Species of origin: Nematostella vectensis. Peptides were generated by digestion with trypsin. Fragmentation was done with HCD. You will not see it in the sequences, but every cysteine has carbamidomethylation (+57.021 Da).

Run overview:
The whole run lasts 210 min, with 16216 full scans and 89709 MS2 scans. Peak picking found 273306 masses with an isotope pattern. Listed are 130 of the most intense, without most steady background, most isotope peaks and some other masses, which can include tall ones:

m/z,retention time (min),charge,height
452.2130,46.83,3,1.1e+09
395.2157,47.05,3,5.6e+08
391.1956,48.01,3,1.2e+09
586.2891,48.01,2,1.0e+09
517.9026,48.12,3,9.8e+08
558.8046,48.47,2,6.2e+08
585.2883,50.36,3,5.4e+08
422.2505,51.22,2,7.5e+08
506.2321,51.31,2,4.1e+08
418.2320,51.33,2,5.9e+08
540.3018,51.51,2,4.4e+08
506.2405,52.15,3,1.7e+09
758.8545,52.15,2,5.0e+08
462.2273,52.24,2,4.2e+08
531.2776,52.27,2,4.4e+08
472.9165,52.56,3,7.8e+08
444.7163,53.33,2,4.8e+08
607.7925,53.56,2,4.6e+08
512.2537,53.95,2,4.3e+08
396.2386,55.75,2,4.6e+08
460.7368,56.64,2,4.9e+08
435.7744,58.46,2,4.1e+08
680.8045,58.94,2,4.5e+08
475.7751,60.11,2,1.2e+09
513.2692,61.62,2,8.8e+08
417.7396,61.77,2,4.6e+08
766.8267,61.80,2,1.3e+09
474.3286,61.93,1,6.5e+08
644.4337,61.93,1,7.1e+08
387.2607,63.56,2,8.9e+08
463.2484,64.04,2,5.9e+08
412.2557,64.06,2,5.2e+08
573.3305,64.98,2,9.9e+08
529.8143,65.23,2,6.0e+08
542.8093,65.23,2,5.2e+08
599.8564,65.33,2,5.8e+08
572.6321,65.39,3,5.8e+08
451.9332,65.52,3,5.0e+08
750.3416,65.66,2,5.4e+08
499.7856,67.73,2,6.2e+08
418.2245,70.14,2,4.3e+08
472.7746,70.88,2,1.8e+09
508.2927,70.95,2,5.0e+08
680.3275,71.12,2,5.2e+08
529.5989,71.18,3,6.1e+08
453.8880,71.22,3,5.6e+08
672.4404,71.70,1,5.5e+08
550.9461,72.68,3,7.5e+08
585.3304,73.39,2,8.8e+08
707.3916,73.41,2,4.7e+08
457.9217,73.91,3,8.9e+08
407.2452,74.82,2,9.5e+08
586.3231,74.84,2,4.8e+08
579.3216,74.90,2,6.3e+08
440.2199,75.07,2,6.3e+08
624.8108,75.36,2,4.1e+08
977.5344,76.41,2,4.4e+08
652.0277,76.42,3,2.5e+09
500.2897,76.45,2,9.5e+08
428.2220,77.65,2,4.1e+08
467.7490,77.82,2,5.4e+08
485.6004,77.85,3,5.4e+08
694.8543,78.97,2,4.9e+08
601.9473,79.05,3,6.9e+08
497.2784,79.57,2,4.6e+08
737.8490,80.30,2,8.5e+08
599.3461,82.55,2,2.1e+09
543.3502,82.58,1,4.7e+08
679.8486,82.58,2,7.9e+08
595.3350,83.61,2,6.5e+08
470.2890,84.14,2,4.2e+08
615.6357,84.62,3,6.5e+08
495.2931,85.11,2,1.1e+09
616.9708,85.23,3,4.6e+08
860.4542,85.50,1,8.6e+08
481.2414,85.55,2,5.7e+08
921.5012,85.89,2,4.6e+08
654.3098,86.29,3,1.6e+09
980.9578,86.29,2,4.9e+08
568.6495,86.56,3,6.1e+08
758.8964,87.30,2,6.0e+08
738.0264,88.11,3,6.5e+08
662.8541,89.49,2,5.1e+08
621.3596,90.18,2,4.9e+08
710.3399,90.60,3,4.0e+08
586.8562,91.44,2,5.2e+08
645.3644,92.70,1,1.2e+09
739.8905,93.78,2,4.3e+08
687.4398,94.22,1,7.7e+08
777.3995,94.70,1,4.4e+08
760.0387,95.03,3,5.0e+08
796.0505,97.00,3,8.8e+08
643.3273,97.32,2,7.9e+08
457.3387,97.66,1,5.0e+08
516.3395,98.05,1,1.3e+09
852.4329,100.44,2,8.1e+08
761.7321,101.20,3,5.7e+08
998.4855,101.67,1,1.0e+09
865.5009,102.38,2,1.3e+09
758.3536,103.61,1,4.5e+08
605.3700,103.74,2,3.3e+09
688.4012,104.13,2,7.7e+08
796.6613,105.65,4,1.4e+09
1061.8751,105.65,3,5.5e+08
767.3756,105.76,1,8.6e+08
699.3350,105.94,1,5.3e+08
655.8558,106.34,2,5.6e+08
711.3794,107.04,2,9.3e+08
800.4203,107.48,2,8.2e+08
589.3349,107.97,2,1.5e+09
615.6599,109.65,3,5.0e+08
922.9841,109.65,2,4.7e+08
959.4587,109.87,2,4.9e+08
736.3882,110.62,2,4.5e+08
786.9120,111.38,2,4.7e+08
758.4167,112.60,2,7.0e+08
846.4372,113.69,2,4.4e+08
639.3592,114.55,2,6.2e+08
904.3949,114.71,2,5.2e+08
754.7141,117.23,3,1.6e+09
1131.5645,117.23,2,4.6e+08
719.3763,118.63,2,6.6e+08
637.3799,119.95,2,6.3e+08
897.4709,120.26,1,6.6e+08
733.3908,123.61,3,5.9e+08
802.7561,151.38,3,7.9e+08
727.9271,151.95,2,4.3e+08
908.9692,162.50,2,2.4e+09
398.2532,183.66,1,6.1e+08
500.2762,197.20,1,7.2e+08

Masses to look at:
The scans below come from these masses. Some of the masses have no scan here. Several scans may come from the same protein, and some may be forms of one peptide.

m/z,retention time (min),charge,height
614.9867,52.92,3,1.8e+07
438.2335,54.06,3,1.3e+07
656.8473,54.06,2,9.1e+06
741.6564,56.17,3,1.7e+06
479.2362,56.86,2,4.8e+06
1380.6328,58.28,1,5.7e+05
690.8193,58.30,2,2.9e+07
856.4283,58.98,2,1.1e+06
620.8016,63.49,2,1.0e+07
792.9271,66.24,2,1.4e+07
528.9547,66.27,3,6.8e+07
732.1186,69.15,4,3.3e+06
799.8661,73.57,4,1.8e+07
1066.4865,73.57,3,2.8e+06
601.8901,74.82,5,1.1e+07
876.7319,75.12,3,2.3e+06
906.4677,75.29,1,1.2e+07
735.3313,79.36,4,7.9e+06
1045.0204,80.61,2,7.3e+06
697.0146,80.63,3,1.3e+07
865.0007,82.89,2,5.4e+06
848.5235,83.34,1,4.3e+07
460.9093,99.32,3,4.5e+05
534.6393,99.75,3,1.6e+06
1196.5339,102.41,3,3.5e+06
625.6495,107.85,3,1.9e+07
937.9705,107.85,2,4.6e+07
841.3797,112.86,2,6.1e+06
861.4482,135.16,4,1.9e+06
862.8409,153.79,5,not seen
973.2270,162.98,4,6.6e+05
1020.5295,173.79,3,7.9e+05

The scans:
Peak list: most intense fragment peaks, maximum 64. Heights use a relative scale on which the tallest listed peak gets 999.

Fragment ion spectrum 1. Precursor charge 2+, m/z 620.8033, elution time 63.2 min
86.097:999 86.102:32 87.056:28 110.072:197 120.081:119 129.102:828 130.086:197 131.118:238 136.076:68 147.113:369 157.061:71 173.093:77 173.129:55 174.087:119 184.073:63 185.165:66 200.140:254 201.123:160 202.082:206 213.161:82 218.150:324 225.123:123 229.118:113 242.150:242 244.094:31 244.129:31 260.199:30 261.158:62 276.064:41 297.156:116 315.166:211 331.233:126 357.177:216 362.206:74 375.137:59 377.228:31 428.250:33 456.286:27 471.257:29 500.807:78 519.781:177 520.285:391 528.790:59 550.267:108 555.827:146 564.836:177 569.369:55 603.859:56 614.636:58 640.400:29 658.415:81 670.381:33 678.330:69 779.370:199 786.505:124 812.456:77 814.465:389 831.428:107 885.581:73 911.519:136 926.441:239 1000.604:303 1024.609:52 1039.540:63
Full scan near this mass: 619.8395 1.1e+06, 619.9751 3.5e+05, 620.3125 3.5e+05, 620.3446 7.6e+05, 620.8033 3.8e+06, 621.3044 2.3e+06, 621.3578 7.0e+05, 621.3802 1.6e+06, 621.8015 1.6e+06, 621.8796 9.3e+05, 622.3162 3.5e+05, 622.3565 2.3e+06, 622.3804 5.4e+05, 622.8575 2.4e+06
Explained peaks: y1 +K 147.11, y2 +N 261.16, y3 +T 362.21, y5 +GM 550.27, y6 +Q 678.33, y7 +T 779.37, y8 +F 926.44, y9 +L 1039.54, b2 +NS 202.08, b3 +L 315.17, y1-H2O 129.10, y1-NH3 130.09, y2-NH3 244.13, b2-H2O 184.07, b3-H2O 297.16, a1 87.06, a2 174.09, imm(L/I) 86.10, imm(F) 120.08
Call: NSLFTQGMTNK (firm, 99%)
Further peaks fit a co-eluting peptide: LQDVKDIVIAK (2+, m/z 621.38): y2 218.15, b2 242.15, y3 331.23, b3 357.18, y6 658.42, y7 786.51, b7 812.46, y8 885.58, b8 911.52, y9 1000.60, b9 1024.61

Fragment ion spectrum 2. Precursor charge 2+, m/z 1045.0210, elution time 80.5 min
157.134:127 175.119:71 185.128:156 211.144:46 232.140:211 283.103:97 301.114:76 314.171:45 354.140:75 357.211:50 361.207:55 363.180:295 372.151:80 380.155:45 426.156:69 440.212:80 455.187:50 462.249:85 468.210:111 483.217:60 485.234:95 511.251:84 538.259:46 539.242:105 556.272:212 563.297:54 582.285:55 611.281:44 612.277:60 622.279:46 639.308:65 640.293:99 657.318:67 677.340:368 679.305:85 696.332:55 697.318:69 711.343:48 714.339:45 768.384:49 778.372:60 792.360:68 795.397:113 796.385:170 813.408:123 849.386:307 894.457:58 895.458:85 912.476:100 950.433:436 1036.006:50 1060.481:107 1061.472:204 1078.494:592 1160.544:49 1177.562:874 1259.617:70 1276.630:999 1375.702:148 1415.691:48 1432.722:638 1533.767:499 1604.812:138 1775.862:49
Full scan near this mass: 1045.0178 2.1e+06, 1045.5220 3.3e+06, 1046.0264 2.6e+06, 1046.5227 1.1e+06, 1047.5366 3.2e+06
Explained peaks: y1 +R 175.12, y2 +G 232.14, y3 +M 363.18, y4 +V 462.25, y5 +T 563.30, y6 +N 677.34, y7 +D 792.36, y8 +G 849.39, y9 +T 950.43, y10 +Q 1078.49, y11 +V 1177.56, y12 +V 1276.63, y13 +V 1375.70, y14 +G 1432.72, y15 +T 1533.77, y16 +A 1604.81, y18 +GN 1775.86, b2 +AL 185.13, b3 +E 314.17, b5 +GN 485.23, b6 +A 556.27, b7 +T 657.32, b8 +G 714.34, b9 +V 813.41, b10 +V 912.48, y10-H2O 1060.48, y10-NH3 1061.47, y11-NH3 1160.54, y14-NH3 1415.69, b5-NH3 468.21, b6-H2O 538.26, b6-NH3 539.24, b7-H2O 639.31, b7-NH3 640.29, b8-H2O 696.33, b8-NH3 697.32, b9-H2O 795.40, b9-NH3 796.39, b10-NH3 895.46, a2 157.13, parent-H2O²⁺ 1036.01, internal EGN-H2O 283.10, internal EGN 301.11, internal TGVV 357.21, internal EGNA 372.15
Call: ALEGNATGVVVQTGDNTVMGR (firm, 99%)

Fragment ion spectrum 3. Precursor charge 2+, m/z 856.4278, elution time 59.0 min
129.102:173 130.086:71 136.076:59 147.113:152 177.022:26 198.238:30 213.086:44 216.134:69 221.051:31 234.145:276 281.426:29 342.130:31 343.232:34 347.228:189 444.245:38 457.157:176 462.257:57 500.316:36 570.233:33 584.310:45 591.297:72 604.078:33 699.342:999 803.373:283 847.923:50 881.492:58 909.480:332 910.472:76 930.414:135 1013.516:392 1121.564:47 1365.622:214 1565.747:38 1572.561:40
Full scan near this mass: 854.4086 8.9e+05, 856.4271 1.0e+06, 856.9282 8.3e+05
Explained peaks: y1 +K 147.11, y2 +S 234.15, y3 +L 347.23, y4 +D 462.26, y5 +E 591.30, y7 +PD 803.37, y9 +PL 1013.52, b5 584.31, b6 +D 699.34, b8 +PL 909.48, b10 +PD 1121.56, b12 +ED 1365.62, b14 +LS 1565.75, y1-H2O 129.10, y1-NH3 130.09, y2-H2O 216.13, y4-H2O 444.25, parent-NH3²⁺ 847.92, internal DP 213.09, internal EDP 342.13, internal PDED 457.16
Call: IQRGEDPLPDEDLSK (firm, 99%)

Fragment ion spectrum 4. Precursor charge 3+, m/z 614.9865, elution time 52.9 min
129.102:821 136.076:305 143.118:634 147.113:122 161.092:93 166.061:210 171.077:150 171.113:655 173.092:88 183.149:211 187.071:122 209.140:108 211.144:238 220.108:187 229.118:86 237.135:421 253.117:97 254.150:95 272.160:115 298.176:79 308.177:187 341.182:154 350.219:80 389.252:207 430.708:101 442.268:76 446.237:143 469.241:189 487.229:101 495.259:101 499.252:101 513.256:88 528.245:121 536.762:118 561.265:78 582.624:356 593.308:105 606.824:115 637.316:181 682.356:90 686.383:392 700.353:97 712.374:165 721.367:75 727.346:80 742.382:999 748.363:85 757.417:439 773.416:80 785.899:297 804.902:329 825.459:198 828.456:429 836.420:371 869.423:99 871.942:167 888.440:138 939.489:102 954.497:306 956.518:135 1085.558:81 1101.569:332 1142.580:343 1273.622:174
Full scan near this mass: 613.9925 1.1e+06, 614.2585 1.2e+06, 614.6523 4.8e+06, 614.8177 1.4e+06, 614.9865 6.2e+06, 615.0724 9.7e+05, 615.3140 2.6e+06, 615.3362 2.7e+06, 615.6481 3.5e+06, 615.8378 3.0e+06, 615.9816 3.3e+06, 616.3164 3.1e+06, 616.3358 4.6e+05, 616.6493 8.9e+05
Explained peaks: y1 +K 147.11, y4 +GGK 389.25, y6²⁺ +PE 308.18, y7 +A 686.38, y8 +A 757.42, y9 +A 828.46, y10 +Q 956.52, y11 +E 1085.56, y12 +G 1142.58, y13 +M 1273.62, y13²⁺ 637.32, y15²⁺ +PL 742.38, y16²⁺ +S 785.90, y17²⁺ +T 836.42, y18²⁺ +A 871.94, b2 +VA 171.11, b3 +T 272.16, y1-H2O 129.10, y10-NH3 939.49, b3-H2O 254.15, b4-H2O 341.18, b7-H2O 682.36, a2 143.12, internal AT 173.09, internal PL-CO 183.15, internal GE 187.07, internal PL 211.14, internal SPL 298.18, internal PEGGK 469.24, internal PLMGE 528.25
Call: VATSPLMGEQAAAPEGGKK isolated at M+1 (firm, 99%)

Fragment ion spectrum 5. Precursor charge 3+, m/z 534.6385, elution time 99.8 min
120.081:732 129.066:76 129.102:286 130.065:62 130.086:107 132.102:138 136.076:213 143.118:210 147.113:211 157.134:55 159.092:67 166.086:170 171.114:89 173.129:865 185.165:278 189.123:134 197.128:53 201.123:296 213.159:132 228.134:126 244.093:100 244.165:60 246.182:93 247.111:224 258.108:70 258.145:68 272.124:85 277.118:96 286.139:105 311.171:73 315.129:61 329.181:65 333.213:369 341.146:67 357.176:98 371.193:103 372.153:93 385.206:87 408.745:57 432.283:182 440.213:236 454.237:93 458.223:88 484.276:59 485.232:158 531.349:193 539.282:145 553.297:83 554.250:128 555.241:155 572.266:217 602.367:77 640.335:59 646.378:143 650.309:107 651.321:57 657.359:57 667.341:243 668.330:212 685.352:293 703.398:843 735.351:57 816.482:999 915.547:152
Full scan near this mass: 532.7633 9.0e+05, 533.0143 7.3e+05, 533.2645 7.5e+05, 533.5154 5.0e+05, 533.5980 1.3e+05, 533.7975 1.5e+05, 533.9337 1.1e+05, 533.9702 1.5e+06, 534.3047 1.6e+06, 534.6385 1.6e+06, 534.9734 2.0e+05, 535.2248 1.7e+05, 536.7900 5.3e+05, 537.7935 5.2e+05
Explained peaks: y1 +K 147.11, y2 +V 246.18, y3 +S 333.21, y4 +V 432.28, y5 +V 531.35, y6 +D 646.38, y7 +G 703.40, y8 +I 816.48, y8²⁺ 408.75, y9 +V 915.55, b2 +TV 201.12, b3 +G 258.15, b4 +A 329.18, b5 +E 458.22, b6 +N 572.27, b7 +L 685.35, y1-H2O 129.10, y1-NH3 130.09, b4-H2O 311.17, b5-H2O 440.21, b6-NH3 555.24, b7-H2O 667.34, b7-NH3 668.33, a2 173.13, a7 657.36, internal GA 129.07, internal IG-CO 143.12, internal IG 171.11, internal LV-CO 185.17, internal LV 213.16, internal NL 228.13, internal EN 244.09, internal GAE 258.11, internal GDV 272.12, internal IGD 286.14, internal AEN 315.13, internal ENL 357.18, internal GDVV 371.19, internal GAEN 372.15, internal VIGD 385.21
Call: TVGAENLVIGDVVSVK isolated at M+2 (firm, 99%)

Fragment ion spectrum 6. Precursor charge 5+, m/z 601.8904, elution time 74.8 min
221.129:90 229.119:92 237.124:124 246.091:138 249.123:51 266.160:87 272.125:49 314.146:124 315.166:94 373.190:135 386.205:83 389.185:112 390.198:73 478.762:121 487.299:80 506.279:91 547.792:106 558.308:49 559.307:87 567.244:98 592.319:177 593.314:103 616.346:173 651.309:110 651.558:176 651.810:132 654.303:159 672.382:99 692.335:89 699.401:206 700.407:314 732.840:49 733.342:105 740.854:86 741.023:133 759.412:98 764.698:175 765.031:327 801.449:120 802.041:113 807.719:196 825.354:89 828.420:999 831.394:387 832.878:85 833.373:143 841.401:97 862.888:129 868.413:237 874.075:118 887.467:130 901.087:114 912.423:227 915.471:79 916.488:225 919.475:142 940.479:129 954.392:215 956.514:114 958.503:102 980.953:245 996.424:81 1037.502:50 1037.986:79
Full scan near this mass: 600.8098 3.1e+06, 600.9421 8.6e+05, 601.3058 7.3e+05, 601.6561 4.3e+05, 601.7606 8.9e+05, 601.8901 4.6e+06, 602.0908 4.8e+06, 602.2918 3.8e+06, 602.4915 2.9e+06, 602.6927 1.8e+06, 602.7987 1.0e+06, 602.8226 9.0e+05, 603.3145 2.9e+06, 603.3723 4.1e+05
Explained peaks: -
Call: no reliable match

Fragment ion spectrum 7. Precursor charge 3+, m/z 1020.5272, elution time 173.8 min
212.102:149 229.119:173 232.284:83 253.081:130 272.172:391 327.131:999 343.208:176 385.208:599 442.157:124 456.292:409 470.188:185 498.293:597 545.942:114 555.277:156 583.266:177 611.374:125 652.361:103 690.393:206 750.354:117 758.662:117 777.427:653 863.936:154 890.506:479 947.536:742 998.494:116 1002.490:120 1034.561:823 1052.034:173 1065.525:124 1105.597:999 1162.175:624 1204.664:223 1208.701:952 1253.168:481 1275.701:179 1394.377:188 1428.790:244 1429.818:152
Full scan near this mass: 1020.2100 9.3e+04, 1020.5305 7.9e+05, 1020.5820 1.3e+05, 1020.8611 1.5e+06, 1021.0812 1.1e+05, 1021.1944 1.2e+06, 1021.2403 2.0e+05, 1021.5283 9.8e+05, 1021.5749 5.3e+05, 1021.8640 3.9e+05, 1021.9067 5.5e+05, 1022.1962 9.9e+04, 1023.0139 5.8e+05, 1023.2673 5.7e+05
Explained peaks: y2 +PR 272.17, y3 +A 343.21, y4 +L 456.29, y6 +SF 690.39, y7 +S 777.43, y8 +I 890.51, y9 +G 947.54, y10 +S 1034.56, y11 +A 1105.60, y12 +V 1204.66, y13 +A 1275.70, y24²⁺ 1253.17, b2 +LD 229.12, internal PN 212.10, internal DPN 327.13, internal VDAV 385.21, internal DPND 442.16
Call: LDPNDPAYQLVDKTVDAVASGISSFLAPR (good, 90%)

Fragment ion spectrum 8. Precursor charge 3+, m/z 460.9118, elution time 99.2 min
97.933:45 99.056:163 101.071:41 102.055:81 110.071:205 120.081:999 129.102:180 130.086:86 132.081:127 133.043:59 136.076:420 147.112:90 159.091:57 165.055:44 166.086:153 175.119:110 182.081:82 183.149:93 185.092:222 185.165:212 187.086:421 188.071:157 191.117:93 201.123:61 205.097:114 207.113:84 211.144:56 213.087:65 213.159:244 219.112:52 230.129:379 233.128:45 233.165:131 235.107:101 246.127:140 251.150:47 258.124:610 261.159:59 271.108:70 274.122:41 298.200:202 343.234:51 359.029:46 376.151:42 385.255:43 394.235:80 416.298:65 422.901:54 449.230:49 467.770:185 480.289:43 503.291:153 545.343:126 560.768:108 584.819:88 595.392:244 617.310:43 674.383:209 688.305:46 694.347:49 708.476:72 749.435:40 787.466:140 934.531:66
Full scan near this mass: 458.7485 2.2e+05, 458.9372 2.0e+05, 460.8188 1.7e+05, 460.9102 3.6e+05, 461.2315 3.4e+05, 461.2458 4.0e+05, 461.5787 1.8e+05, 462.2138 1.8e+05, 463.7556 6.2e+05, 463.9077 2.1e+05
Explained peaks: y1 +R 175.12, y3 +IK 416.30, y4 +E 545.34, y5 +E 674.38, y6 +L 787.47, y6²⁺ 394.24, y7 +F 934.53, y7²⁺ 467.77, y8²⁺ +A 503.29, y9²⁺ +Y 584.82, b2 +DP 213.09, b3 +Y 376.15, a2 185.09, imm(E) 102.06, imm(F) 120.08, imm(Y) 136.08
Call: DPYAFLEEIKR (firm, 99%)

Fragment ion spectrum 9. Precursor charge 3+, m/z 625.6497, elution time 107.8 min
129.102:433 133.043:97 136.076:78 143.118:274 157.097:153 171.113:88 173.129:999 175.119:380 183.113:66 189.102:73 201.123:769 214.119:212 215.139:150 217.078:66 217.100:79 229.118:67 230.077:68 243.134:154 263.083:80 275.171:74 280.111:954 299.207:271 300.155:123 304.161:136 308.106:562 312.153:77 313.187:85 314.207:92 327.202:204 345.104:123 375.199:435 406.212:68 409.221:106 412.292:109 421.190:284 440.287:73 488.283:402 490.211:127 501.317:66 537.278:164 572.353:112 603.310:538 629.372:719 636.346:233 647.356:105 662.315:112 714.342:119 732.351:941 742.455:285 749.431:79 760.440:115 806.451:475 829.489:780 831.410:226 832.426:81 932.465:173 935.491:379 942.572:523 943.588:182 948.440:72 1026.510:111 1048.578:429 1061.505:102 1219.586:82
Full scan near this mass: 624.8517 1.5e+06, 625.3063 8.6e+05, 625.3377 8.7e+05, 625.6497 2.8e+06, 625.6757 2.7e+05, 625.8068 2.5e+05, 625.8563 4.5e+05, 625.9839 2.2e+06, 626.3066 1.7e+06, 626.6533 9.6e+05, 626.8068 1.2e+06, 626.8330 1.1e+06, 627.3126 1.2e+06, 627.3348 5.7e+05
Explained peaks: y1 +R 175.12, y2 +E 304.16, y3 +A 375.20, y4 +I 488.28, y5 +D 603.31, y6 +E 732.35, y8 +TV 932.47, y9 +E 1061.51, y11 +GT 1219.59, b2 +GV 157.10, b3 +G 214.12, b4 +I 327.20, b5 +I 440.29, y6-H2O 714.34, b11-H2O 1026.51, a2 129.10, a4 299.21, a5 412.29, internal DIA 300.16, internal IIS 314.21
Call: GVGIISEGTETVEDIAER (firm, 99%)

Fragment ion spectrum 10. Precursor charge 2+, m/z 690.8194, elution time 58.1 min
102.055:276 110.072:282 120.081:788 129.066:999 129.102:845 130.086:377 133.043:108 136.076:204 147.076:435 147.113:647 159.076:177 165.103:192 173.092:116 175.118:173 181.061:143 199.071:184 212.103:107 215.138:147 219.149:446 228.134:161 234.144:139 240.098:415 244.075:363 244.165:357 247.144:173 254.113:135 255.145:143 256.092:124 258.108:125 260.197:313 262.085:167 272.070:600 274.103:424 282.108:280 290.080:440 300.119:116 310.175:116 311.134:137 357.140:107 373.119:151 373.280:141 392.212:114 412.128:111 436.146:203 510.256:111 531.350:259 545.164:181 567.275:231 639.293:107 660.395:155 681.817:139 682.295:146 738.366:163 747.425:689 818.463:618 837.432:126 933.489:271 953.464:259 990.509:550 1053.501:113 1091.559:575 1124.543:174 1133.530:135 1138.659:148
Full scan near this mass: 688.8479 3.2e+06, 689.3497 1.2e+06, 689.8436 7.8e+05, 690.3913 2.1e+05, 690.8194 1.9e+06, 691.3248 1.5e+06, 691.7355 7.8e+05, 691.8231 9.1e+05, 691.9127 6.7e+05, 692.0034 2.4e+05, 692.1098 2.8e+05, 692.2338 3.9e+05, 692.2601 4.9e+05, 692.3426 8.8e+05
Explained peaks: y1 +K 147.11, y2 +L 260.20, y3 +L 373.28, y5 +SA 531.35, y6 +E 660.40, y7 +S 747.43, y8 +A 818.46, y9 +D 933.49, y10 +G 990.51, y11 +T 1091.56, b2 +EC 290.08, y1-H2O 129.10, y1-NH3 130.09, b2-H2O 272.07, b3-H2O 373.12, b5-H2O 545.16, a1 102.06, a2 262.09, parent-H2O²⁺ 681.82, internal TGD-H2O 256.09, internal TGD 274.10, imm(C(cam)) 133.04
Call: ECTGDASESALLK (firm, 99%)

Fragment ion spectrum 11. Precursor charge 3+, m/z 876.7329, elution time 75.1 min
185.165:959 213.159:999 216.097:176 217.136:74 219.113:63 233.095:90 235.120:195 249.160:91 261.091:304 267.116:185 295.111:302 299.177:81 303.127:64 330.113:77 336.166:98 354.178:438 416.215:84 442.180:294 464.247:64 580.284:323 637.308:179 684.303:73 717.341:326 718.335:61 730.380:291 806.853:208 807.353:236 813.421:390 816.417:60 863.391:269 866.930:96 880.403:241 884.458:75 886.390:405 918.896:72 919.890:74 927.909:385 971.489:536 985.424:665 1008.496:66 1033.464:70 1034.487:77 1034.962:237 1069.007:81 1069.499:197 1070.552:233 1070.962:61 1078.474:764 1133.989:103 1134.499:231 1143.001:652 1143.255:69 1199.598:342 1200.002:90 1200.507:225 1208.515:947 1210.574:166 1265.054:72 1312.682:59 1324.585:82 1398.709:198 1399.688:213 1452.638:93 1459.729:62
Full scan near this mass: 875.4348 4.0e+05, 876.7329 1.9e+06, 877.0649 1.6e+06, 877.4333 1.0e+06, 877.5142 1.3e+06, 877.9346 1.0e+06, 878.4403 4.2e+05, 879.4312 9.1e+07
Explained peaks: y4 580.28, y5 +H 717.34, y6 +Y 880.40, y7 +K 1008.50, y10 +DSN 1324.59, y11 +Q 1452.64, y12²⁺ +C 806.85, y13²⁺ +L 863.39, y14²⁺ +E 927.91, y15²⁺ +D 985.42, y16²⁺ +V 1034.96, y17²⁺ +S 1078.47, y18²⁺ +E 1143.00, y19²⁺ +M 1208.52, y20²⁺ +L 1265.05, b2 +VL 213.16, y14-H2O²⁺ 918.90, y18-H2O²⁺ 1133.99, y19-NH3²⁺ 1200.00, a2 185.17, internal ME-CO 233.10, internal ME 261.09, y12²⁺ 13C 807.35, y18-H2O²⁺ 13C 1134.50, y19-NH3²⁺ 13C 1200.51
Call: VLMESVDELCQDSNKYHNYQR (firm, 99%)

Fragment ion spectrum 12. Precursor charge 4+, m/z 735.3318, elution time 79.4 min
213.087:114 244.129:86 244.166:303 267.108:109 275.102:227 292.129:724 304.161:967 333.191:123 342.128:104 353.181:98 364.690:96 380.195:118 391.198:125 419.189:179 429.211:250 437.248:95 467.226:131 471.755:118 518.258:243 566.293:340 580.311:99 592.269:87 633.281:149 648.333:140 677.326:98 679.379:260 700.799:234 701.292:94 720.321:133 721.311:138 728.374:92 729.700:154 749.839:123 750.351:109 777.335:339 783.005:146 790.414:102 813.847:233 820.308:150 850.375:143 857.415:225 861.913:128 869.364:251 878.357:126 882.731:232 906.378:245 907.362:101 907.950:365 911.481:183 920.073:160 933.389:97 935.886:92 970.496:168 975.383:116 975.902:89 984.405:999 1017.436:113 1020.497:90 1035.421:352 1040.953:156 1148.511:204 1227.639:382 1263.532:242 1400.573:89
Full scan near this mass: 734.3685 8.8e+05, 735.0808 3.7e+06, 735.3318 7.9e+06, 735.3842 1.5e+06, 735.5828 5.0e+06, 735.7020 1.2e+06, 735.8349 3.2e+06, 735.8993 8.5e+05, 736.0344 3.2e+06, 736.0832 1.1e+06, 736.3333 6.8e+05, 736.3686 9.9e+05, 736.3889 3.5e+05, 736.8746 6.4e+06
Explained peaks: y2 +ER 304.16, y3 +D 419.19, y4 +V 518.26, y5 +D 633.28, y6 +S 720.32, y7 +G 777.34, y8 +E 906.38, y9 +E 1035.42, y10 +I 1148.51, y11 +D 1263.53, y12 +H 1400.57, y12²⁺ 700.80, y14²⁺ +PE 813.85, y15²⁺ +E 878.36, y16²⁺ +D 935.89, y17²⁺ +P 984.41, y18²⁺ +I 1040.95, y20³⁺ +HE 783.01, y23³⁺ +VSI 882.73, b2 +YQ 292.13, b3 +V 391.20, b6 +SIH 728.37, b6²⁺ 364.69, b7 +E 857.42, b7²⁺ 429.21, b8 +I 970.50, y15-H2O²⁺ 869.36, y17-NH3²⁺ 975.90, b2-NH3 275.10, internal PD 213.09, internal HE 267.11, internal PDE 342.13, internal IHE 380.20, internal VSIH 437.25, internal SIHE 467.23, internal PEHDI 592.27, internal PEHDIE 721.31
Call: YQVSIHEIPDEPEHDIEEGSDVDER isolated at M+1 (firm, 99%)

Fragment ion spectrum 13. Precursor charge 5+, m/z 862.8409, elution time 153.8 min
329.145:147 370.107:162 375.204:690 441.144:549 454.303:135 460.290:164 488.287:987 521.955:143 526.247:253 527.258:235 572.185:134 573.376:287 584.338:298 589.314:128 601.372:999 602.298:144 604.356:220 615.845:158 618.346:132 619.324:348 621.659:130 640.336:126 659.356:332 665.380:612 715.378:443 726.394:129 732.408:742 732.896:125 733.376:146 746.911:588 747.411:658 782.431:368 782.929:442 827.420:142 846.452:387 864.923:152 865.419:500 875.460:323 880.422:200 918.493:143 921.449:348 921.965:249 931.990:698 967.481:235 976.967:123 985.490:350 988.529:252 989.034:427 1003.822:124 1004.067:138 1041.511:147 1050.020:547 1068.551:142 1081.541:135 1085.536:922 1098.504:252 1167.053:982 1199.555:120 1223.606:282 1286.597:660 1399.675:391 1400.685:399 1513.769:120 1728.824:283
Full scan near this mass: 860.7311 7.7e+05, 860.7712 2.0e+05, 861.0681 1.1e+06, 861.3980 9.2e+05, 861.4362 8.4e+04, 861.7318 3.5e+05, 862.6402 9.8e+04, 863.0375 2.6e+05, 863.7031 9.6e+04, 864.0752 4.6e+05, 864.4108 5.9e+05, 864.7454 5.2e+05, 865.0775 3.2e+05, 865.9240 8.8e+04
Explained peaks: y5 618.35, y6 +D 733.38, y8 +SF 967.48, y9 +M 1098.50, y10 +T 1199.56, y11 +S 1286.60, y12 +L 1399.68, y15 +SEL 1728.82, y15²⁺ 864.92, y16²⁺ +I 921.45, y17²⁺ +Q 985.49, y18²⁺ +E 1050.02, y19²⁺ +A 1085.54, y20²⁺ +Y 1167.05, y21²⁺ +L 1223.61, b8 918.49, b11²⁺ +QAI 615.85, b12²⁺ +V 665.38, b13²⁺ +Y 746.91, b14²⁺ +A 782.43, b14³⁺ 521.96, b15²⁺ +Q 846.45, b17²⁺ +GN 931.99, b17³⁺ 621.66, b18²⁺ +L 988.53, b18³⁺ 659.36, y17-NH3²⁺ 976.97, y18-NH3²⁺ 1041.51, internal AEQ 329.15, b13²⁺ 13C 747.41, b14²⁺ 13C 782.93, y15²⁺ 13C 865.42, b18²⁺ 13C 989.03, y12 13C 1400.69
Call: LPHVDDKIQAIVYAQGNLYAEQISELLSTMSFDDDKLK isolated at M+2 (firm, 98%)

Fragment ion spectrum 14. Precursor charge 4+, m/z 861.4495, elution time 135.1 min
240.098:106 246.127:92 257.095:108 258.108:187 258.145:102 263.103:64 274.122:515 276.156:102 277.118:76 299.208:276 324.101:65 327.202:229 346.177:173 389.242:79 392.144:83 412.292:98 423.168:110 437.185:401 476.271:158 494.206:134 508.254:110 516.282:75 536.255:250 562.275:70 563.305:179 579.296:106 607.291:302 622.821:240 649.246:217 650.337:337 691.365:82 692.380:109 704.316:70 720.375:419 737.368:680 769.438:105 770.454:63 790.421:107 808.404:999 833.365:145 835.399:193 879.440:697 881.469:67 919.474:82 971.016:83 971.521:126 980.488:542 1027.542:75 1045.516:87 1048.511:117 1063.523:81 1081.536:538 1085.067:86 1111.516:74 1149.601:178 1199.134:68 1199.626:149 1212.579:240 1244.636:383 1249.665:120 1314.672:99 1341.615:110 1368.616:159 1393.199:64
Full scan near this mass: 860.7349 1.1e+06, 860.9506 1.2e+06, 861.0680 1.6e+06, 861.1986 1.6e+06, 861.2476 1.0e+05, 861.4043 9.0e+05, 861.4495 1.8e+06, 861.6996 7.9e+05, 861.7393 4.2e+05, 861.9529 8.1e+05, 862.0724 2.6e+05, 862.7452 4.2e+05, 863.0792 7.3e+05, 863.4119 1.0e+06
Explained peaks: y6 691.37, y7 +V 790.42, y8 +E 919.47, y9 +E 1048.51, y11 +PV 1244.64, y11²⁺ 622.82, y17²⁺ 971.02, y18²⁺ +I 1027.54, y19²⁺ +D 1085.07, y20²⁺ +E 1149.60, y21²⁺ +V 1199.13, y22²⁺ +T 1249.67, y25²⁺ +GTE 1393.20, b4 327.20, a4 299.21, y17²⁺ 13C 971.52, y21²⁺ 13C 1199.63
Call: GVGIISEGTETVEDIAERLNIPVEEVDETKAK isolated at M+2 (good, 90%)

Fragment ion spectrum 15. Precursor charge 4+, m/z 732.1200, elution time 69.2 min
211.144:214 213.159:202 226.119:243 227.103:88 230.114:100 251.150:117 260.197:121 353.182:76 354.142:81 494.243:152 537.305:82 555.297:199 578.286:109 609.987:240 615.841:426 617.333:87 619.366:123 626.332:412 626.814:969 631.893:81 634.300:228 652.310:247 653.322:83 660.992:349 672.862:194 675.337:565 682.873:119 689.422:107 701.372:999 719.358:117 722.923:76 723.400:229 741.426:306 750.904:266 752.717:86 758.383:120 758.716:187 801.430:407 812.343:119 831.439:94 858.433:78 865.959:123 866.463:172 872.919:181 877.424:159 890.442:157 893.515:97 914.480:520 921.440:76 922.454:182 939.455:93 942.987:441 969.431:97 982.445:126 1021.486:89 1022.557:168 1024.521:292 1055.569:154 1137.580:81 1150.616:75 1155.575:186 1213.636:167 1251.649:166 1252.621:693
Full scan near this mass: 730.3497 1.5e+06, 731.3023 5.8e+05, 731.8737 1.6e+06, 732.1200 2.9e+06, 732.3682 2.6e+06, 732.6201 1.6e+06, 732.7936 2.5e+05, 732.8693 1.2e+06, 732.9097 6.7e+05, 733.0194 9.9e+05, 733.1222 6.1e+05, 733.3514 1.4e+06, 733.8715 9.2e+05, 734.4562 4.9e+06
Explained peaks: y10²⁺ 615.84, y11²⁺ +N 672.86, y12²⁺ +G 701.37, y13²⁺ +V 750.90, y14²⁺ +T 801.43, y15²⁺ +E 865.96, y16²⁺ +P 914.48, y16³⁺ 609.99, y17²⁺ +G 942.99, y18²⁺ +Y 1024.52, y20³⁺ +PQ 758.38, y24³⁺ 890.44, b4 353.18, b7 +PMA 652.31, b9 +PQ 877.42, y10-NH3 1213.64, b7-H2O 634.30, internal PPPMA 494.24, y20³⁺ 13C 758.72, y15²⁺ 13C 866.46
Call: TGPPPMAPQYGPETVGNPYPYGRPKPR isolated at M+1 (good, 90%)

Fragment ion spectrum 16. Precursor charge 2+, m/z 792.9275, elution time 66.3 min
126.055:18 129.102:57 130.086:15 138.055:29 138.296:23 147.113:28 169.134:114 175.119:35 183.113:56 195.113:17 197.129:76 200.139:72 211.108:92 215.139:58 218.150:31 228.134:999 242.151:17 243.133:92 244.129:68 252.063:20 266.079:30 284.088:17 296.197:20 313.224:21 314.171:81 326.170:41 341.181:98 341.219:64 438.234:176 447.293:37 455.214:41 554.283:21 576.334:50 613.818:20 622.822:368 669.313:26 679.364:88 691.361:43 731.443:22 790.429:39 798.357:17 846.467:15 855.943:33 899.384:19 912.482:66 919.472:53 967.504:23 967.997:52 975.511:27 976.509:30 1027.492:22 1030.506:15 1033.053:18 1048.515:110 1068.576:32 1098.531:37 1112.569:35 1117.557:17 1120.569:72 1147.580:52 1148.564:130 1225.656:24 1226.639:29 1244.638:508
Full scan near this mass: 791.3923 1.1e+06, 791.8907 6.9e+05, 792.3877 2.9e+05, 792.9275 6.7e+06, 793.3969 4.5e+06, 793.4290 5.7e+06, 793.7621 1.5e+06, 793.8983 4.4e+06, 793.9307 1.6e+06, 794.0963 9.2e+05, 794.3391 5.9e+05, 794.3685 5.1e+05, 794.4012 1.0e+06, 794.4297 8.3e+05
Explained peaks: y1 +K 147.11, y2 +A 218.15, y4 +TK 447.29, y5 +E 576.33, y6 +D 691.36, y7 +V 790.43, y8 +E 919.47, y9 +E 1048.52, y10 +V 1147.58, y11 +P 1244.64, y11²⁺ 622.82, y12²⁺ +I 679.36, b2 +LN 228.13, b3 +I 341.22, y1-H2O 129.10, y1-NH3 130.09, y9-H2O 1030.51, y11-H2O²⁺ 613.82, b2-NH3 211.11, a2 200.14, a3 313.22, internal PV-CO 169.13, internal PV 197.13, internal PVE 326.17, internal PVEE 455.21, internal PVEEV 554.28, internal PVEEVD 669.31
Call: LNIPVEEVDETKAK (firm, 99%)

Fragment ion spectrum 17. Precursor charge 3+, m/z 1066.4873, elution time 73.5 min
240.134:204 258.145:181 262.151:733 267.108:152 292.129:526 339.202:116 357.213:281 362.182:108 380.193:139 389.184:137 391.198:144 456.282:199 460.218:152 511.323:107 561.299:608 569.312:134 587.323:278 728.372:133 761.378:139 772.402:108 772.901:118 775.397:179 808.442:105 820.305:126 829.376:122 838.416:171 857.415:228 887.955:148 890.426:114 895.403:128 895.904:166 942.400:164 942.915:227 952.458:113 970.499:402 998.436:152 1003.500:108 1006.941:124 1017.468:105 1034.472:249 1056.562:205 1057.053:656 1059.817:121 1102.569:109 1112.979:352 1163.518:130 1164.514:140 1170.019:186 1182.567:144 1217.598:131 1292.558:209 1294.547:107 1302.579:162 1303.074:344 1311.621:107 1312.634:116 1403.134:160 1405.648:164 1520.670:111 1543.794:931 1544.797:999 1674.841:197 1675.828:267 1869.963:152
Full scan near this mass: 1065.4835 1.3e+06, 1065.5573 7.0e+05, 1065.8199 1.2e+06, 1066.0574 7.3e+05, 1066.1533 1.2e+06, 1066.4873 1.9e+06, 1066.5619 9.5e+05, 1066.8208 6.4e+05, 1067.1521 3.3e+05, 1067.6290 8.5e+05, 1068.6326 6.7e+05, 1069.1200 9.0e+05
Explained peaks: y4 561.30, y6 +VD 775.40, y7 +D 890.43, y9 +GS 1034.47, y10 +E 1163.52, y11 +E 1292.56, y12 +I 1405.65, y13 +D 1520.67, y14²⁺ +H 829.38, y17²⁺ +EPE 1006.94, y19²⁺ +PD 1112.98, y22²⁺ +HEI 1302.58, b2 +YQ 292.13, b3 +V 391.20, b6 +SIH 728.37, b7 +E 857.42, b8 +I 970.50, b10 +PD 1182.57, b11 +E 1311.62, b15²⁺ 895.40, y2-H2O 258.15, b4-H2O 460.22, parent-NH3³⁺ 1059.82, internal IHE-H2O 362.18, internal IHE 380.19, b15²⁺ 13C 895.90, y10 13C 1164.51, y22²⁺ 13C 1303.07, b11 13C 1312.63
Call: YQVSIHEIPDEPEHDIEEGSDVDEREK isolated at M+3 (firm, 99%)

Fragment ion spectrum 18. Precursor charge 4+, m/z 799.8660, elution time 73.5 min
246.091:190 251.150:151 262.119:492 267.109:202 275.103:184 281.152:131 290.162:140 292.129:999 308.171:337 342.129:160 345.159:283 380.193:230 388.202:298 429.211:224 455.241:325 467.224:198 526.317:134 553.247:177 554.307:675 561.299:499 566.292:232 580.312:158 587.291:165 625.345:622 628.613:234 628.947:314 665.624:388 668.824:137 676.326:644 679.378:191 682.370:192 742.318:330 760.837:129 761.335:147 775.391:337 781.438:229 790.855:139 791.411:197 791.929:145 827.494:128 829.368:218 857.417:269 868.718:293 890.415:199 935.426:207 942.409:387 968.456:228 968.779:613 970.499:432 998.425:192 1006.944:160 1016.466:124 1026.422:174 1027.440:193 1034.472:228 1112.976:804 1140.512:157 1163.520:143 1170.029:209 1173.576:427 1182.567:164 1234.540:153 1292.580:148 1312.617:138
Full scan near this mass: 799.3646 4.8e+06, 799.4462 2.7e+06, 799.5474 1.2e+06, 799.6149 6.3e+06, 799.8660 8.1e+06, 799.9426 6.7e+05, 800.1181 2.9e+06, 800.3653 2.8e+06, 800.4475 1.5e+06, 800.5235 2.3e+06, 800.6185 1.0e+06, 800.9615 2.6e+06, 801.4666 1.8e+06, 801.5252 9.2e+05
Explained peaks: y4 561.30, y4²⁺ 281.15, y5 +D 676.33, y6 +V 775.39, y6²⁺ 388.20, y7 +D 890.42, y9 +GS 1034.47, y10 +E 1163.52, y13²⁺ +DIE 760.84, y14²⁺ +H 829.37, y14³⁺ 553.25, y16²⁺ +PE 942.41, y16³⁺ 628.61, y17²⁺ +E 1006.94, y19²⁺ +PD 1112.98, y19³⁺ 742.32, y22³⁺ +HEI 868.72, y24³⁺ +SI 935.43, y25³⁺ +V 968.46, b2 +YQ 292.13, b7 857.42, b7²⁺ 429.21, b8 +I 970.50, b10 +PD 1182.57, b17²⁺ 1016.47, y17-NH3²⁺ 998.43, b2-NH3 275.10, internal IH 251.15, internal HE 267.11, internal PDE 342.13, internal IHE 380.19, internal SIHE 467.22, y16³⁺ 13C 628.95, y13²⁺ 13C 761.34
Call: YQVSIHEIPDEPEHDIEEGSDVDEREK isolated at M+2 (firm, 99%)

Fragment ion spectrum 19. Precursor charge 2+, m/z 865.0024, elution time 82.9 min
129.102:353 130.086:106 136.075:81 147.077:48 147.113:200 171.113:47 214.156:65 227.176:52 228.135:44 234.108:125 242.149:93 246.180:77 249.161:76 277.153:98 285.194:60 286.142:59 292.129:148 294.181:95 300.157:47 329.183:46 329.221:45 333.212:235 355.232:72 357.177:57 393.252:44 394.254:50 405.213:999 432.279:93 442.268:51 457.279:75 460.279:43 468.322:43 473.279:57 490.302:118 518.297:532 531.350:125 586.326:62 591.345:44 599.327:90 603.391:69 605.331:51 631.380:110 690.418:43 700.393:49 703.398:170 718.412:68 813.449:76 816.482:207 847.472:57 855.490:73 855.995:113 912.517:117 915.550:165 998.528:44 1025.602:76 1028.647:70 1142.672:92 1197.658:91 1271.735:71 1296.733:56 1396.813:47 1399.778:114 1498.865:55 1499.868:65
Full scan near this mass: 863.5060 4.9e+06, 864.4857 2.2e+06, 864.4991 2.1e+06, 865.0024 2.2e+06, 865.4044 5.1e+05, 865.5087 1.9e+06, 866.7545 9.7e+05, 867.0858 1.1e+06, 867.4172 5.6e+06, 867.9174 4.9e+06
Explained peaks: y1 +K 147.11, y2 +V 246.18, y3 +S 333.21, y4 +V 432.28, y5 +V 531.35, y7 +GD 703.40, y8 +I 816.48, y9 +V 915.55, y10 +L 1028.65, y11 +N 1142.67, y12 +E 1271.74, y14 +GA 1399.78, y14²⁺ 700.39, y15 +V 1498.87, b3 +KTV 329.22, b5 +GA 457.28, b6 +E 586.33, b8 +NL 813.45, b9 +V 912.52, b10 +I 1025.60, b12 +GD 1197.66, b12²⁺ 599.33, b13 +V 1296.73, y1-H2O 129.10, y1-NH3 130.09, parent-H2O²⁺ 855.49, parent-NH3²⁺ 856.00, internal VGA 228.14, internal IGD 286.14, internal TVGA 329.18, internal ENL 357.18, y15 13C 1499.87
Call: KTVGAENLVIGDVVSVK isolated at M+1 (firm, 99%)

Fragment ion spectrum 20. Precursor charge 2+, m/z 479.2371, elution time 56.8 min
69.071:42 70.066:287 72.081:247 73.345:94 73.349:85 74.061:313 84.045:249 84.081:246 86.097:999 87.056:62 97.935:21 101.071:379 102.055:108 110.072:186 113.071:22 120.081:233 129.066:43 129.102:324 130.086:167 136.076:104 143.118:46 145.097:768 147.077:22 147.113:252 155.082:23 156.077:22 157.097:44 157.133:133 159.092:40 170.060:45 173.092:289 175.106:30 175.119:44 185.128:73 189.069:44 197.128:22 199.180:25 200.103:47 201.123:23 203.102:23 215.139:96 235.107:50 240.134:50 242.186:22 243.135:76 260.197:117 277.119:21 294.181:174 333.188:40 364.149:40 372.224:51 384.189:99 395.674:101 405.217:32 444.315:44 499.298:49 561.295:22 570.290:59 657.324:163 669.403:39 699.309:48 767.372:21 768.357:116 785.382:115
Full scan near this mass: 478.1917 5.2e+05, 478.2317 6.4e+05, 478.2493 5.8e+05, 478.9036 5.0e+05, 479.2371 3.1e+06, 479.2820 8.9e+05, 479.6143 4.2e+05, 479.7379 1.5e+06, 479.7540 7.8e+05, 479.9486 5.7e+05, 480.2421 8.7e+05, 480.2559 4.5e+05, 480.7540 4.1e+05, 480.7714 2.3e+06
Explained peaks: y1 +K 147.11, y2 +F 294.18, y4 +FE 570.29, y5 +S 657.32, y6 +Q 785.38, b2 +TA 173.09, y1-H2O 129.10, y1-NH3 130.09, y3-H2O 405.22, y6-H2O 767.37, y6-NH3 768.36, y6-H2O²⁺ 384.19, b2-H2O 155.08, a1 74.06, a2 145.10, internal SFE 364.15, imm(E-H2O) 84.05, imm(K-NH3) 84.08, imm(Q) 101.07, imm(E) 102.06, imm(F) 120.08
Call: TAQSFEFK (firm, 99%)

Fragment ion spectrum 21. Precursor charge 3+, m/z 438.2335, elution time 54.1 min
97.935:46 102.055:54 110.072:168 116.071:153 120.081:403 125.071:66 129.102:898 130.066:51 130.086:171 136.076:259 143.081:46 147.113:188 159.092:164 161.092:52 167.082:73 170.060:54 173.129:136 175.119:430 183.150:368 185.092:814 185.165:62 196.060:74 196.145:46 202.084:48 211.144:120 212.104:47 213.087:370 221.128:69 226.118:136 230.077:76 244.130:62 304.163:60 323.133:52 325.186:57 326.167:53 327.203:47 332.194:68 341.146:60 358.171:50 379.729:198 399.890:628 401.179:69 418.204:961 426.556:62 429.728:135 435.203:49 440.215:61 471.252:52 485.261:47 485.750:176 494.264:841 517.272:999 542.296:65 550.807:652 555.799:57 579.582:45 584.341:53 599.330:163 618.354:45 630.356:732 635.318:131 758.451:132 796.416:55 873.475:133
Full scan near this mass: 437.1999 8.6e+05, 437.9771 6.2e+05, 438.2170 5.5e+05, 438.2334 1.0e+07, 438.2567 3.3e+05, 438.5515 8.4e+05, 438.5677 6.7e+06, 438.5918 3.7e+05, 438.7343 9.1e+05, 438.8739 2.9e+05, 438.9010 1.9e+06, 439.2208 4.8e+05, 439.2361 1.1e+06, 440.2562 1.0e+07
Explained peaks: y1 +R 175.12, y2 +E 304.16, y3 +N 418.20, y4 +V 517.27, y5 +L 630.36, y6 +K 758.45, y6²⁺ 379.73, y7 +D 873.48, y8²⁺ +N 494.26, y9²⁺ +I 550.81, y10²⁺ +P 599.33, y10³⁺ 399.89, b2 +DP 213.09, b3 +I 326.17, b4 +N 440.22, b7 +DKL 796.42, y3-NH3 401.18, y8-H2O²⁺ 485.26, y8-NH3²⁺ 485.75, y9-NH3²⁺ 542.30, a2 185.09, internal PI-CO 183.15, internal PI 211.14, internal ND 230.08, internal DK 244.13, internal PIN 325.19, internal LVN 327.20, internal NDK 358.17, internal INDK 471.25, imm(E) 102.06
Call: DPINDKLVNER (firm, 99%)

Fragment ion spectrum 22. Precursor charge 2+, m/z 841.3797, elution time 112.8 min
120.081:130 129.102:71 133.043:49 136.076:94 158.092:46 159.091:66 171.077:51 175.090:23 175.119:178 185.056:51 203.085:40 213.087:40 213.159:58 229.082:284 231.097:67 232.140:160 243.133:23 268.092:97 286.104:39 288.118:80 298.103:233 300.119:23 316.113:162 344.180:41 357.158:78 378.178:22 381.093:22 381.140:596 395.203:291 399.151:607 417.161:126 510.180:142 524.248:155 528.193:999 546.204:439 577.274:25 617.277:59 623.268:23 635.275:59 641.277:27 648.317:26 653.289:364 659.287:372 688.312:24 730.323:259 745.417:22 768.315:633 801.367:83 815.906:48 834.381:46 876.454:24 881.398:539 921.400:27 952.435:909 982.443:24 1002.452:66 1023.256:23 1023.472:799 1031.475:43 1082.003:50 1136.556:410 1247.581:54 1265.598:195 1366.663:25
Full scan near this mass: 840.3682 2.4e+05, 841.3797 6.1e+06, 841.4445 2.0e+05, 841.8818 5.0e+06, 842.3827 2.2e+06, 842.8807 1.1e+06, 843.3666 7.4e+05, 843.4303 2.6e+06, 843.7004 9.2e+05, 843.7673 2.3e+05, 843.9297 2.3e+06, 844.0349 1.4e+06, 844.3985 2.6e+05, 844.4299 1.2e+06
Explained peaks: y1 +R 175.12, y2 +G 232.14, y3 +Y 395.20, y4 +E 524.25, y5 +E 653.29, y6 +D 768.32, y7 +L 881.40, y8 +A 952.44, y9 +A 1023.47, y10 +L 1136.56, y11 +E 1265.60, b2 +[+42.0106]-AD 229.08, b3 +S 316.11, b4 +T 417.16, b5 +E 546.20, b6 +L 659.29, b7 +A 730.32, b8 +A 801.37, y1-NH3 158.09, y3-NH3 378.18, y5-H2O 635.28, y11-H2O 1247.58, b3-H2O 298.10, b4-H2O 399.15, b5-H2O 528.19, b6-H2O 641.28, a3 288.12, internal TE-H2O 213.09, internal TE 231.10, internal EL 243.13, internal TEL 344.18, imm(Y) 136.08
Call: [+42.0106]-ADSTELAALDEEYGR (firm, 99%)

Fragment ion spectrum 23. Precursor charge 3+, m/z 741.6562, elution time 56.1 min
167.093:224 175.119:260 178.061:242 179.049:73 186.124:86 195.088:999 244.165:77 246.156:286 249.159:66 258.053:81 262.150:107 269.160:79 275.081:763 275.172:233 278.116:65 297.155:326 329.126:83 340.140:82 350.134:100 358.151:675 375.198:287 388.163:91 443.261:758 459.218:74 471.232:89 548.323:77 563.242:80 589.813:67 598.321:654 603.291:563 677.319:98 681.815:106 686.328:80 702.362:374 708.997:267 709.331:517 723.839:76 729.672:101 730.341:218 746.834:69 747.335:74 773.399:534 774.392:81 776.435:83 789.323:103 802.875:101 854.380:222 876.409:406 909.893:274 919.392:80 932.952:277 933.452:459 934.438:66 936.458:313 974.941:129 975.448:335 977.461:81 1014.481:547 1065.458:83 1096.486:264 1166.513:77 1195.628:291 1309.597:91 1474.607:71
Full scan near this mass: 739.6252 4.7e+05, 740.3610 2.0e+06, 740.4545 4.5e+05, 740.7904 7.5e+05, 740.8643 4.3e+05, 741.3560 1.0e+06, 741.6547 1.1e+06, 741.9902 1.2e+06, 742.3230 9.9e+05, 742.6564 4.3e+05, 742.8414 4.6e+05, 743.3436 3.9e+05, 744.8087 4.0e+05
Explained peaks: y3 +GAK 275.17, y5 +PA 443.26, y6 +C 603.29, y7 +V 702.36, y8 +A 773.40, y9 +Y 936.46, y10 +C 1096.49, y13 +GGV 1309.60, y14²⁺ +H 723.84, y16²⁺ +TC 854.38, y18²⁺ +LQ 974.94, b2 +NC 275.08, b3 +L 388.16, y17-NH3²⁺ 909.89, b2-NH3 258.05, internal PAGA 297.16, internal CPA 329.13
Call: NCLQTCHGGVCYAVCPAGAK (firm, 99%)

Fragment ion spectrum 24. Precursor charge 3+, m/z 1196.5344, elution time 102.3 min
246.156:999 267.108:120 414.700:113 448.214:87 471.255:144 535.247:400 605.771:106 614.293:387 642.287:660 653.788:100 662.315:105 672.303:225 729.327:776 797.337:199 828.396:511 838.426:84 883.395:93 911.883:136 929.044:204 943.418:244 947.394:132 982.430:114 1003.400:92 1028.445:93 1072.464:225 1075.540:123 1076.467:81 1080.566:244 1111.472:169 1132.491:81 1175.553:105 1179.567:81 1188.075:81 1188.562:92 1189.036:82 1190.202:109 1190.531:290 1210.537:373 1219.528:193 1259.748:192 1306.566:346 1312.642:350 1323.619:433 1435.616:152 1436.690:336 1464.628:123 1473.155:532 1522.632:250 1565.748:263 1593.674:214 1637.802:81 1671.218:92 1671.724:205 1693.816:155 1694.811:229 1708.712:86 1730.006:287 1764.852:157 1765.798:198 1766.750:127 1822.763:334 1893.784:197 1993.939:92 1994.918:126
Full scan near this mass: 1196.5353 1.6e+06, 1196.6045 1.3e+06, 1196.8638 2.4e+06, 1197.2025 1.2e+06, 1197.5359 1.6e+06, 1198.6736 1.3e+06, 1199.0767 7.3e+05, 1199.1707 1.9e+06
Explained peaks: y2 +AR 246.16, y4 +SD 448.21, y5 +S 535.25, y6 +H 672.30, y7 +G 729.33, y8 +V 828.40, y8²⁺ 414.70, y9 +D 943.42, y10 +E 1072.46, y11 +F 1219.53, y12 +S 1306.57, y12²⁺ 653.79, y13 +E 1435.62, y14 +S 1522.63, y15 +A 1593.67, y15²⁺ 797.34, y16 +D 1708.71, y18 +GG 1822.76, y18²⁺ 911.88, y19 +A 1893.78, y19²⁺ 947.39, y22²⁺ +LEQ 1132.49, y23²⁺ +L 1189.04, y29²⁺ 1473.16, b5 642.29, b9 982.43, b10 +E 1111.47, b11 +V 1210.54, b11²⁺ 605.77, b12 +L 1323.62, b12²⁺ 662.32, b13 +L 1436.69, b14 +E 1565.75, b15 +Q 1693.82, b16 +A 1764.85, b19 +GGD 1993.94, b32²⁺ 1671.22, y29-NH3²⁺ 1464.63, a5 614.29, parent-H2O³⁺ 1190.20, parent-NH3³⁺ 1190.53, internal EH 267.11, b32²⁺ 13C 1671.72, b15 13C 1694.81
Call: FLDEHPGGEEVLLEQAGGDASESFEDVGHSSDAR isolated at M+1 (firm, 99%)

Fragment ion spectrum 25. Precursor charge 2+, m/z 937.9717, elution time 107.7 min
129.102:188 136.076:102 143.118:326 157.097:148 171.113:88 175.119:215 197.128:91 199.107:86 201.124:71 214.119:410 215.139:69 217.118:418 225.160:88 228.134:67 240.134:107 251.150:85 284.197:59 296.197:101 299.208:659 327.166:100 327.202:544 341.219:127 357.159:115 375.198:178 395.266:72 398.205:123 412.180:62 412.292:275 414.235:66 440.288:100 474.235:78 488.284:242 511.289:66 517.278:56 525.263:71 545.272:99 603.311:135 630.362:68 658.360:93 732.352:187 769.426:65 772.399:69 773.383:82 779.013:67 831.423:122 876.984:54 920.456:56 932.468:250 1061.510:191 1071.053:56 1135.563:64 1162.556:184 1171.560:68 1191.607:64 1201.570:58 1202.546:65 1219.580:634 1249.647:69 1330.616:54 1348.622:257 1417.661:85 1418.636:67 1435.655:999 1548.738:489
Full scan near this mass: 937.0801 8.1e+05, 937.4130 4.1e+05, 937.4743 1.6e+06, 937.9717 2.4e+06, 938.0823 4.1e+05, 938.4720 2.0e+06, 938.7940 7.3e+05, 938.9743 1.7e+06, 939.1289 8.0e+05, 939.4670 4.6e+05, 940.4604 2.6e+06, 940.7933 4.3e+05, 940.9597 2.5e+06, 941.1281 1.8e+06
The same neutral mass as scan 9, in a different charge state and at about the same time. Shared peaks include that scan's y1, y3, y4, y5, y6, y8, y9 and y11.
Explained peaks: y1 +R 175.12, y3 +AE 375.20, y4 +I 488.28, y5 +D 603.31, y6 +E 732.35, y7 +V 831.42, y8 +T 932.47, y9 +E 1061.51, y10 +T 1162.56, y11 +G 1219.58, y12 +E 1348.62, y13 +S 1435.66, y14 +I 1548.74, b2 +GV 157.10, b3 +G 214.12, b4 +I 327.20, b5 +I 440.29, y11-H2O 1201.57, y11-NH3 1202.55, y12-H2O 1330.62, y13-NH3 1418.64, a2 129.10, a4 299.21, a5 412.29, internal GI-CO 143.12, internal GI 171.11, internal IS 201.12, internal GII 284.20
Call: GVGIISEGTETVEDIAER (firm, 99%)

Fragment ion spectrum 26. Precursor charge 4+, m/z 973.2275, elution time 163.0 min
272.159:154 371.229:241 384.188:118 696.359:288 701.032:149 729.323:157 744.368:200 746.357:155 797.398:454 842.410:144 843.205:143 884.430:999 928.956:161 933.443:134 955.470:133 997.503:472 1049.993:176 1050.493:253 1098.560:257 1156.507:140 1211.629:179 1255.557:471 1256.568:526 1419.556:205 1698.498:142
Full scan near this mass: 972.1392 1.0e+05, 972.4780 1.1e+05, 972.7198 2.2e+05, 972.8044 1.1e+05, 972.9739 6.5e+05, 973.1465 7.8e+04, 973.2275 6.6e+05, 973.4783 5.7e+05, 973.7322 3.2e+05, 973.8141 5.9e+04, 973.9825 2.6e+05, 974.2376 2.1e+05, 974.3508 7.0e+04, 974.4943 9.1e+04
Explained peaks: y6 696.36, y7 +T 797.40, y8 +S 884.43, y9 +L 997.50, y10 +T 1098.56, y11 +L 1211.63, y17²⁺ 928.96, b7 746.36, y3-H2O 371.23, b4-H2O 384.19, b7-NH3 729.32, b8-NH3 842.41, b9-NH3 955.47
Call: NSSLMNVLLCELDENTPTPSADQFLTLSTGSYLEK isolated at M+2 (tentative, 55%)

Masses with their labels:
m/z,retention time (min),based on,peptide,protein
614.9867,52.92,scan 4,VATSPLMGEQAAAPEGGKK isolated at M+1,Sodium/potassium-transporting ATPase subunit alpha (A7S6M1)
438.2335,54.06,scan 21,DPINDKLVNER,Sodium/potassium-transporting ATPase subunit alpha (A7S6M1)
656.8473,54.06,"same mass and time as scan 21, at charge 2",DPINDKLVNER,Sodium/potassium-transporting ATPase subunit alpha (A7S6M1)
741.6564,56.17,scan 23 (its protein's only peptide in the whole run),NCLQTCHGGVCYAVCPAGAK,Uncharacterized protein (A7RX87) (rests on one peptide)
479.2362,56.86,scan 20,TAQSFEFK,Vesicle-associated membrane protein 7 (A7RXX6)
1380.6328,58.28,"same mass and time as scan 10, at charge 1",ECTGDASESALLK,Sodium/potassium-transporting ATPase subunit alpha (A7S6M1)
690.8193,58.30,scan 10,ECTGDASESALLK,Sodium/potassium-transporting ATPase subunit alpha (A7S6M1)
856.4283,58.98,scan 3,IQRGEDPLPDEDLSK,v1g168210
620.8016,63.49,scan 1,NSLFTQGMTNK,Sodium/potassium-transporting ATPase subunit alpha (A7S6M1)
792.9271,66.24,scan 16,LNIPVEEVDETKAK,Sodium/potassium-transporting ATPase subunit alpha (A7S6M1)
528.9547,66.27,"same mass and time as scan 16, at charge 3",LNIPVEEVDETKAK,Sodium/potassium-transporting ATPase subunit alpha (A7S6M1)
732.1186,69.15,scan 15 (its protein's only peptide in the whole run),TGPPPMAPQYGPETVGNPYPYGRPKPR isolated at M+1,DUF4476 domain-containing protein (A7SQC8) (rests on one peptide)
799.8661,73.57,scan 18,YQVSIHEIPDEPEHDIEEGSDVDEREK isolated at M+2,Sodium/potassium-transporting ATPase subunit alpha (A7S6M1)
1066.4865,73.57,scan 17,YQVSIHEIPDEPEHDIEEGSDVDEREK isolated at M+3,Sodium/potassium-transporting ATPase subunit alpha (A7S6M1)
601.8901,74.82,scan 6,unknown,-
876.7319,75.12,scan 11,VLMESVDELCQDSNKYHNYQR,v1g168210
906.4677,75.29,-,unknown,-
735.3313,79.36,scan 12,YQVSIHEIPDEPEHDIEEGSDVDER isolated at M+1,Sodium/potassium-transporting ATPase subunit alpha (A7S6M1)
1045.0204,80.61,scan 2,ALEGNATGVVVQTGDNTVMGR,Sodium/potassium-transporting ATPase subunit alpha (A7S6M1)
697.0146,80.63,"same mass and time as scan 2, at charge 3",ALEGNATGVVVQTGDNTVMGR,Sodium/potassium-transporting ATPase subunit alpha (A7S6M1)
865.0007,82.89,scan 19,KTVGAENLVIGDVVSVK isolated at M+1,Sodium/potassium-transporting ATPase subunit alpha (A7S6M1)
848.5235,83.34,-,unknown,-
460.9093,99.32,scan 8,DPYAFLEEIKR,Vesicle-associated membrane protein 7 (A7RXX6)
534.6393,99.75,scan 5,TVGAENLVIGDVVSVK isolated at M+2,Sodium/potassium-transporting ATPase subunit alpha (A7S6M1)
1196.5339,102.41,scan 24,FLDEHPGGEEVLLEQAGGDASESFEDVGHSSDAR isolated at M+1,Cytochrome b5 (A7S6Y9)
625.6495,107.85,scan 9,GVGIISEGTETVEDIAER,Sodium/potassium-transporting ATPase subunit alpha (A7S6M1)
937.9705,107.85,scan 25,GVGIISEGTETVEDIAER,Sodium/potassium-transporting ATPase subunit alpha (A7S6M1)
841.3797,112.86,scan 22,[+42.0106]-ADSTELAALDEEYGR,Sodium/potassium-transporting ATPase subunit alpha (A7S6M1)
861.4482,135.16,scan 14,GVGIISEGTETVEDIAERLNIPVEEVDETKAK isolated at M+2,Sodium/potassium-transporting ATPase subunit alpha (A7S6M1)
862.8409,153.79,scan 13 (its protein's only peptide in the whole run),LPHVDDKIQAIVYAQGNLYAEQISELLSTMSFDDDKLK isolated at M+2,DUF4476 domain-containing protein (A7SQC8) (rests on one peptide)
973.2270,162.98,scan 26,NSSLMNVLLCELDENTPTPSADQFLTLSTGSYLEK isolated at M+2 (uncertain),"v1g168210, if the peptide is right"
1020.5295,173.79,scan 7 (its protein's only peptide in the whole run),LDPNDPAYQLVDKTVDAVASGISSFLAPR,DUF4476 domain-containing protein (A7SQC8) (rests on one peptide)

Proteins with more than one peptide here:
- Scans 1, 2, 4, 5, 9, 10, 12, 14, 16, 17, 18, 19, 21, 22 and 25: 13 peptides of Sodium/potassium-transporting ATPase subunit alpha (NEMVEDRAFT_v1g186331, A7S6M1). These scans cover residues 2-16, 22-40, 206-222, 277-297, 474-486, 516-542, 674-705, 882-892 and 986-996 of its 1067 residues.
- Scans 3 and 11: 2 peptides of Eukaryotic translation initiation factor 3 subunit H (v1g168210, A7SA47). These scans cover residues 225-245 and 269-283 of its 332 residues. Scan 26 may belong here too.
- Scans 7, 13 and 15: 3 peptides of DUF4476 domain-containing protein (NEMVEDRAFT_v1g215767, A7SQC8). These scans cover residues 16-53 and 124-179 of its 255 residues.
- Scans 8 and 20: 2 peptides of Vesicle-associated membrane protein 7 (NEMVEDRAFT_v1g183227, A7RXX6). These scans cover residues 74-84 and 97-104 of its 218 residues.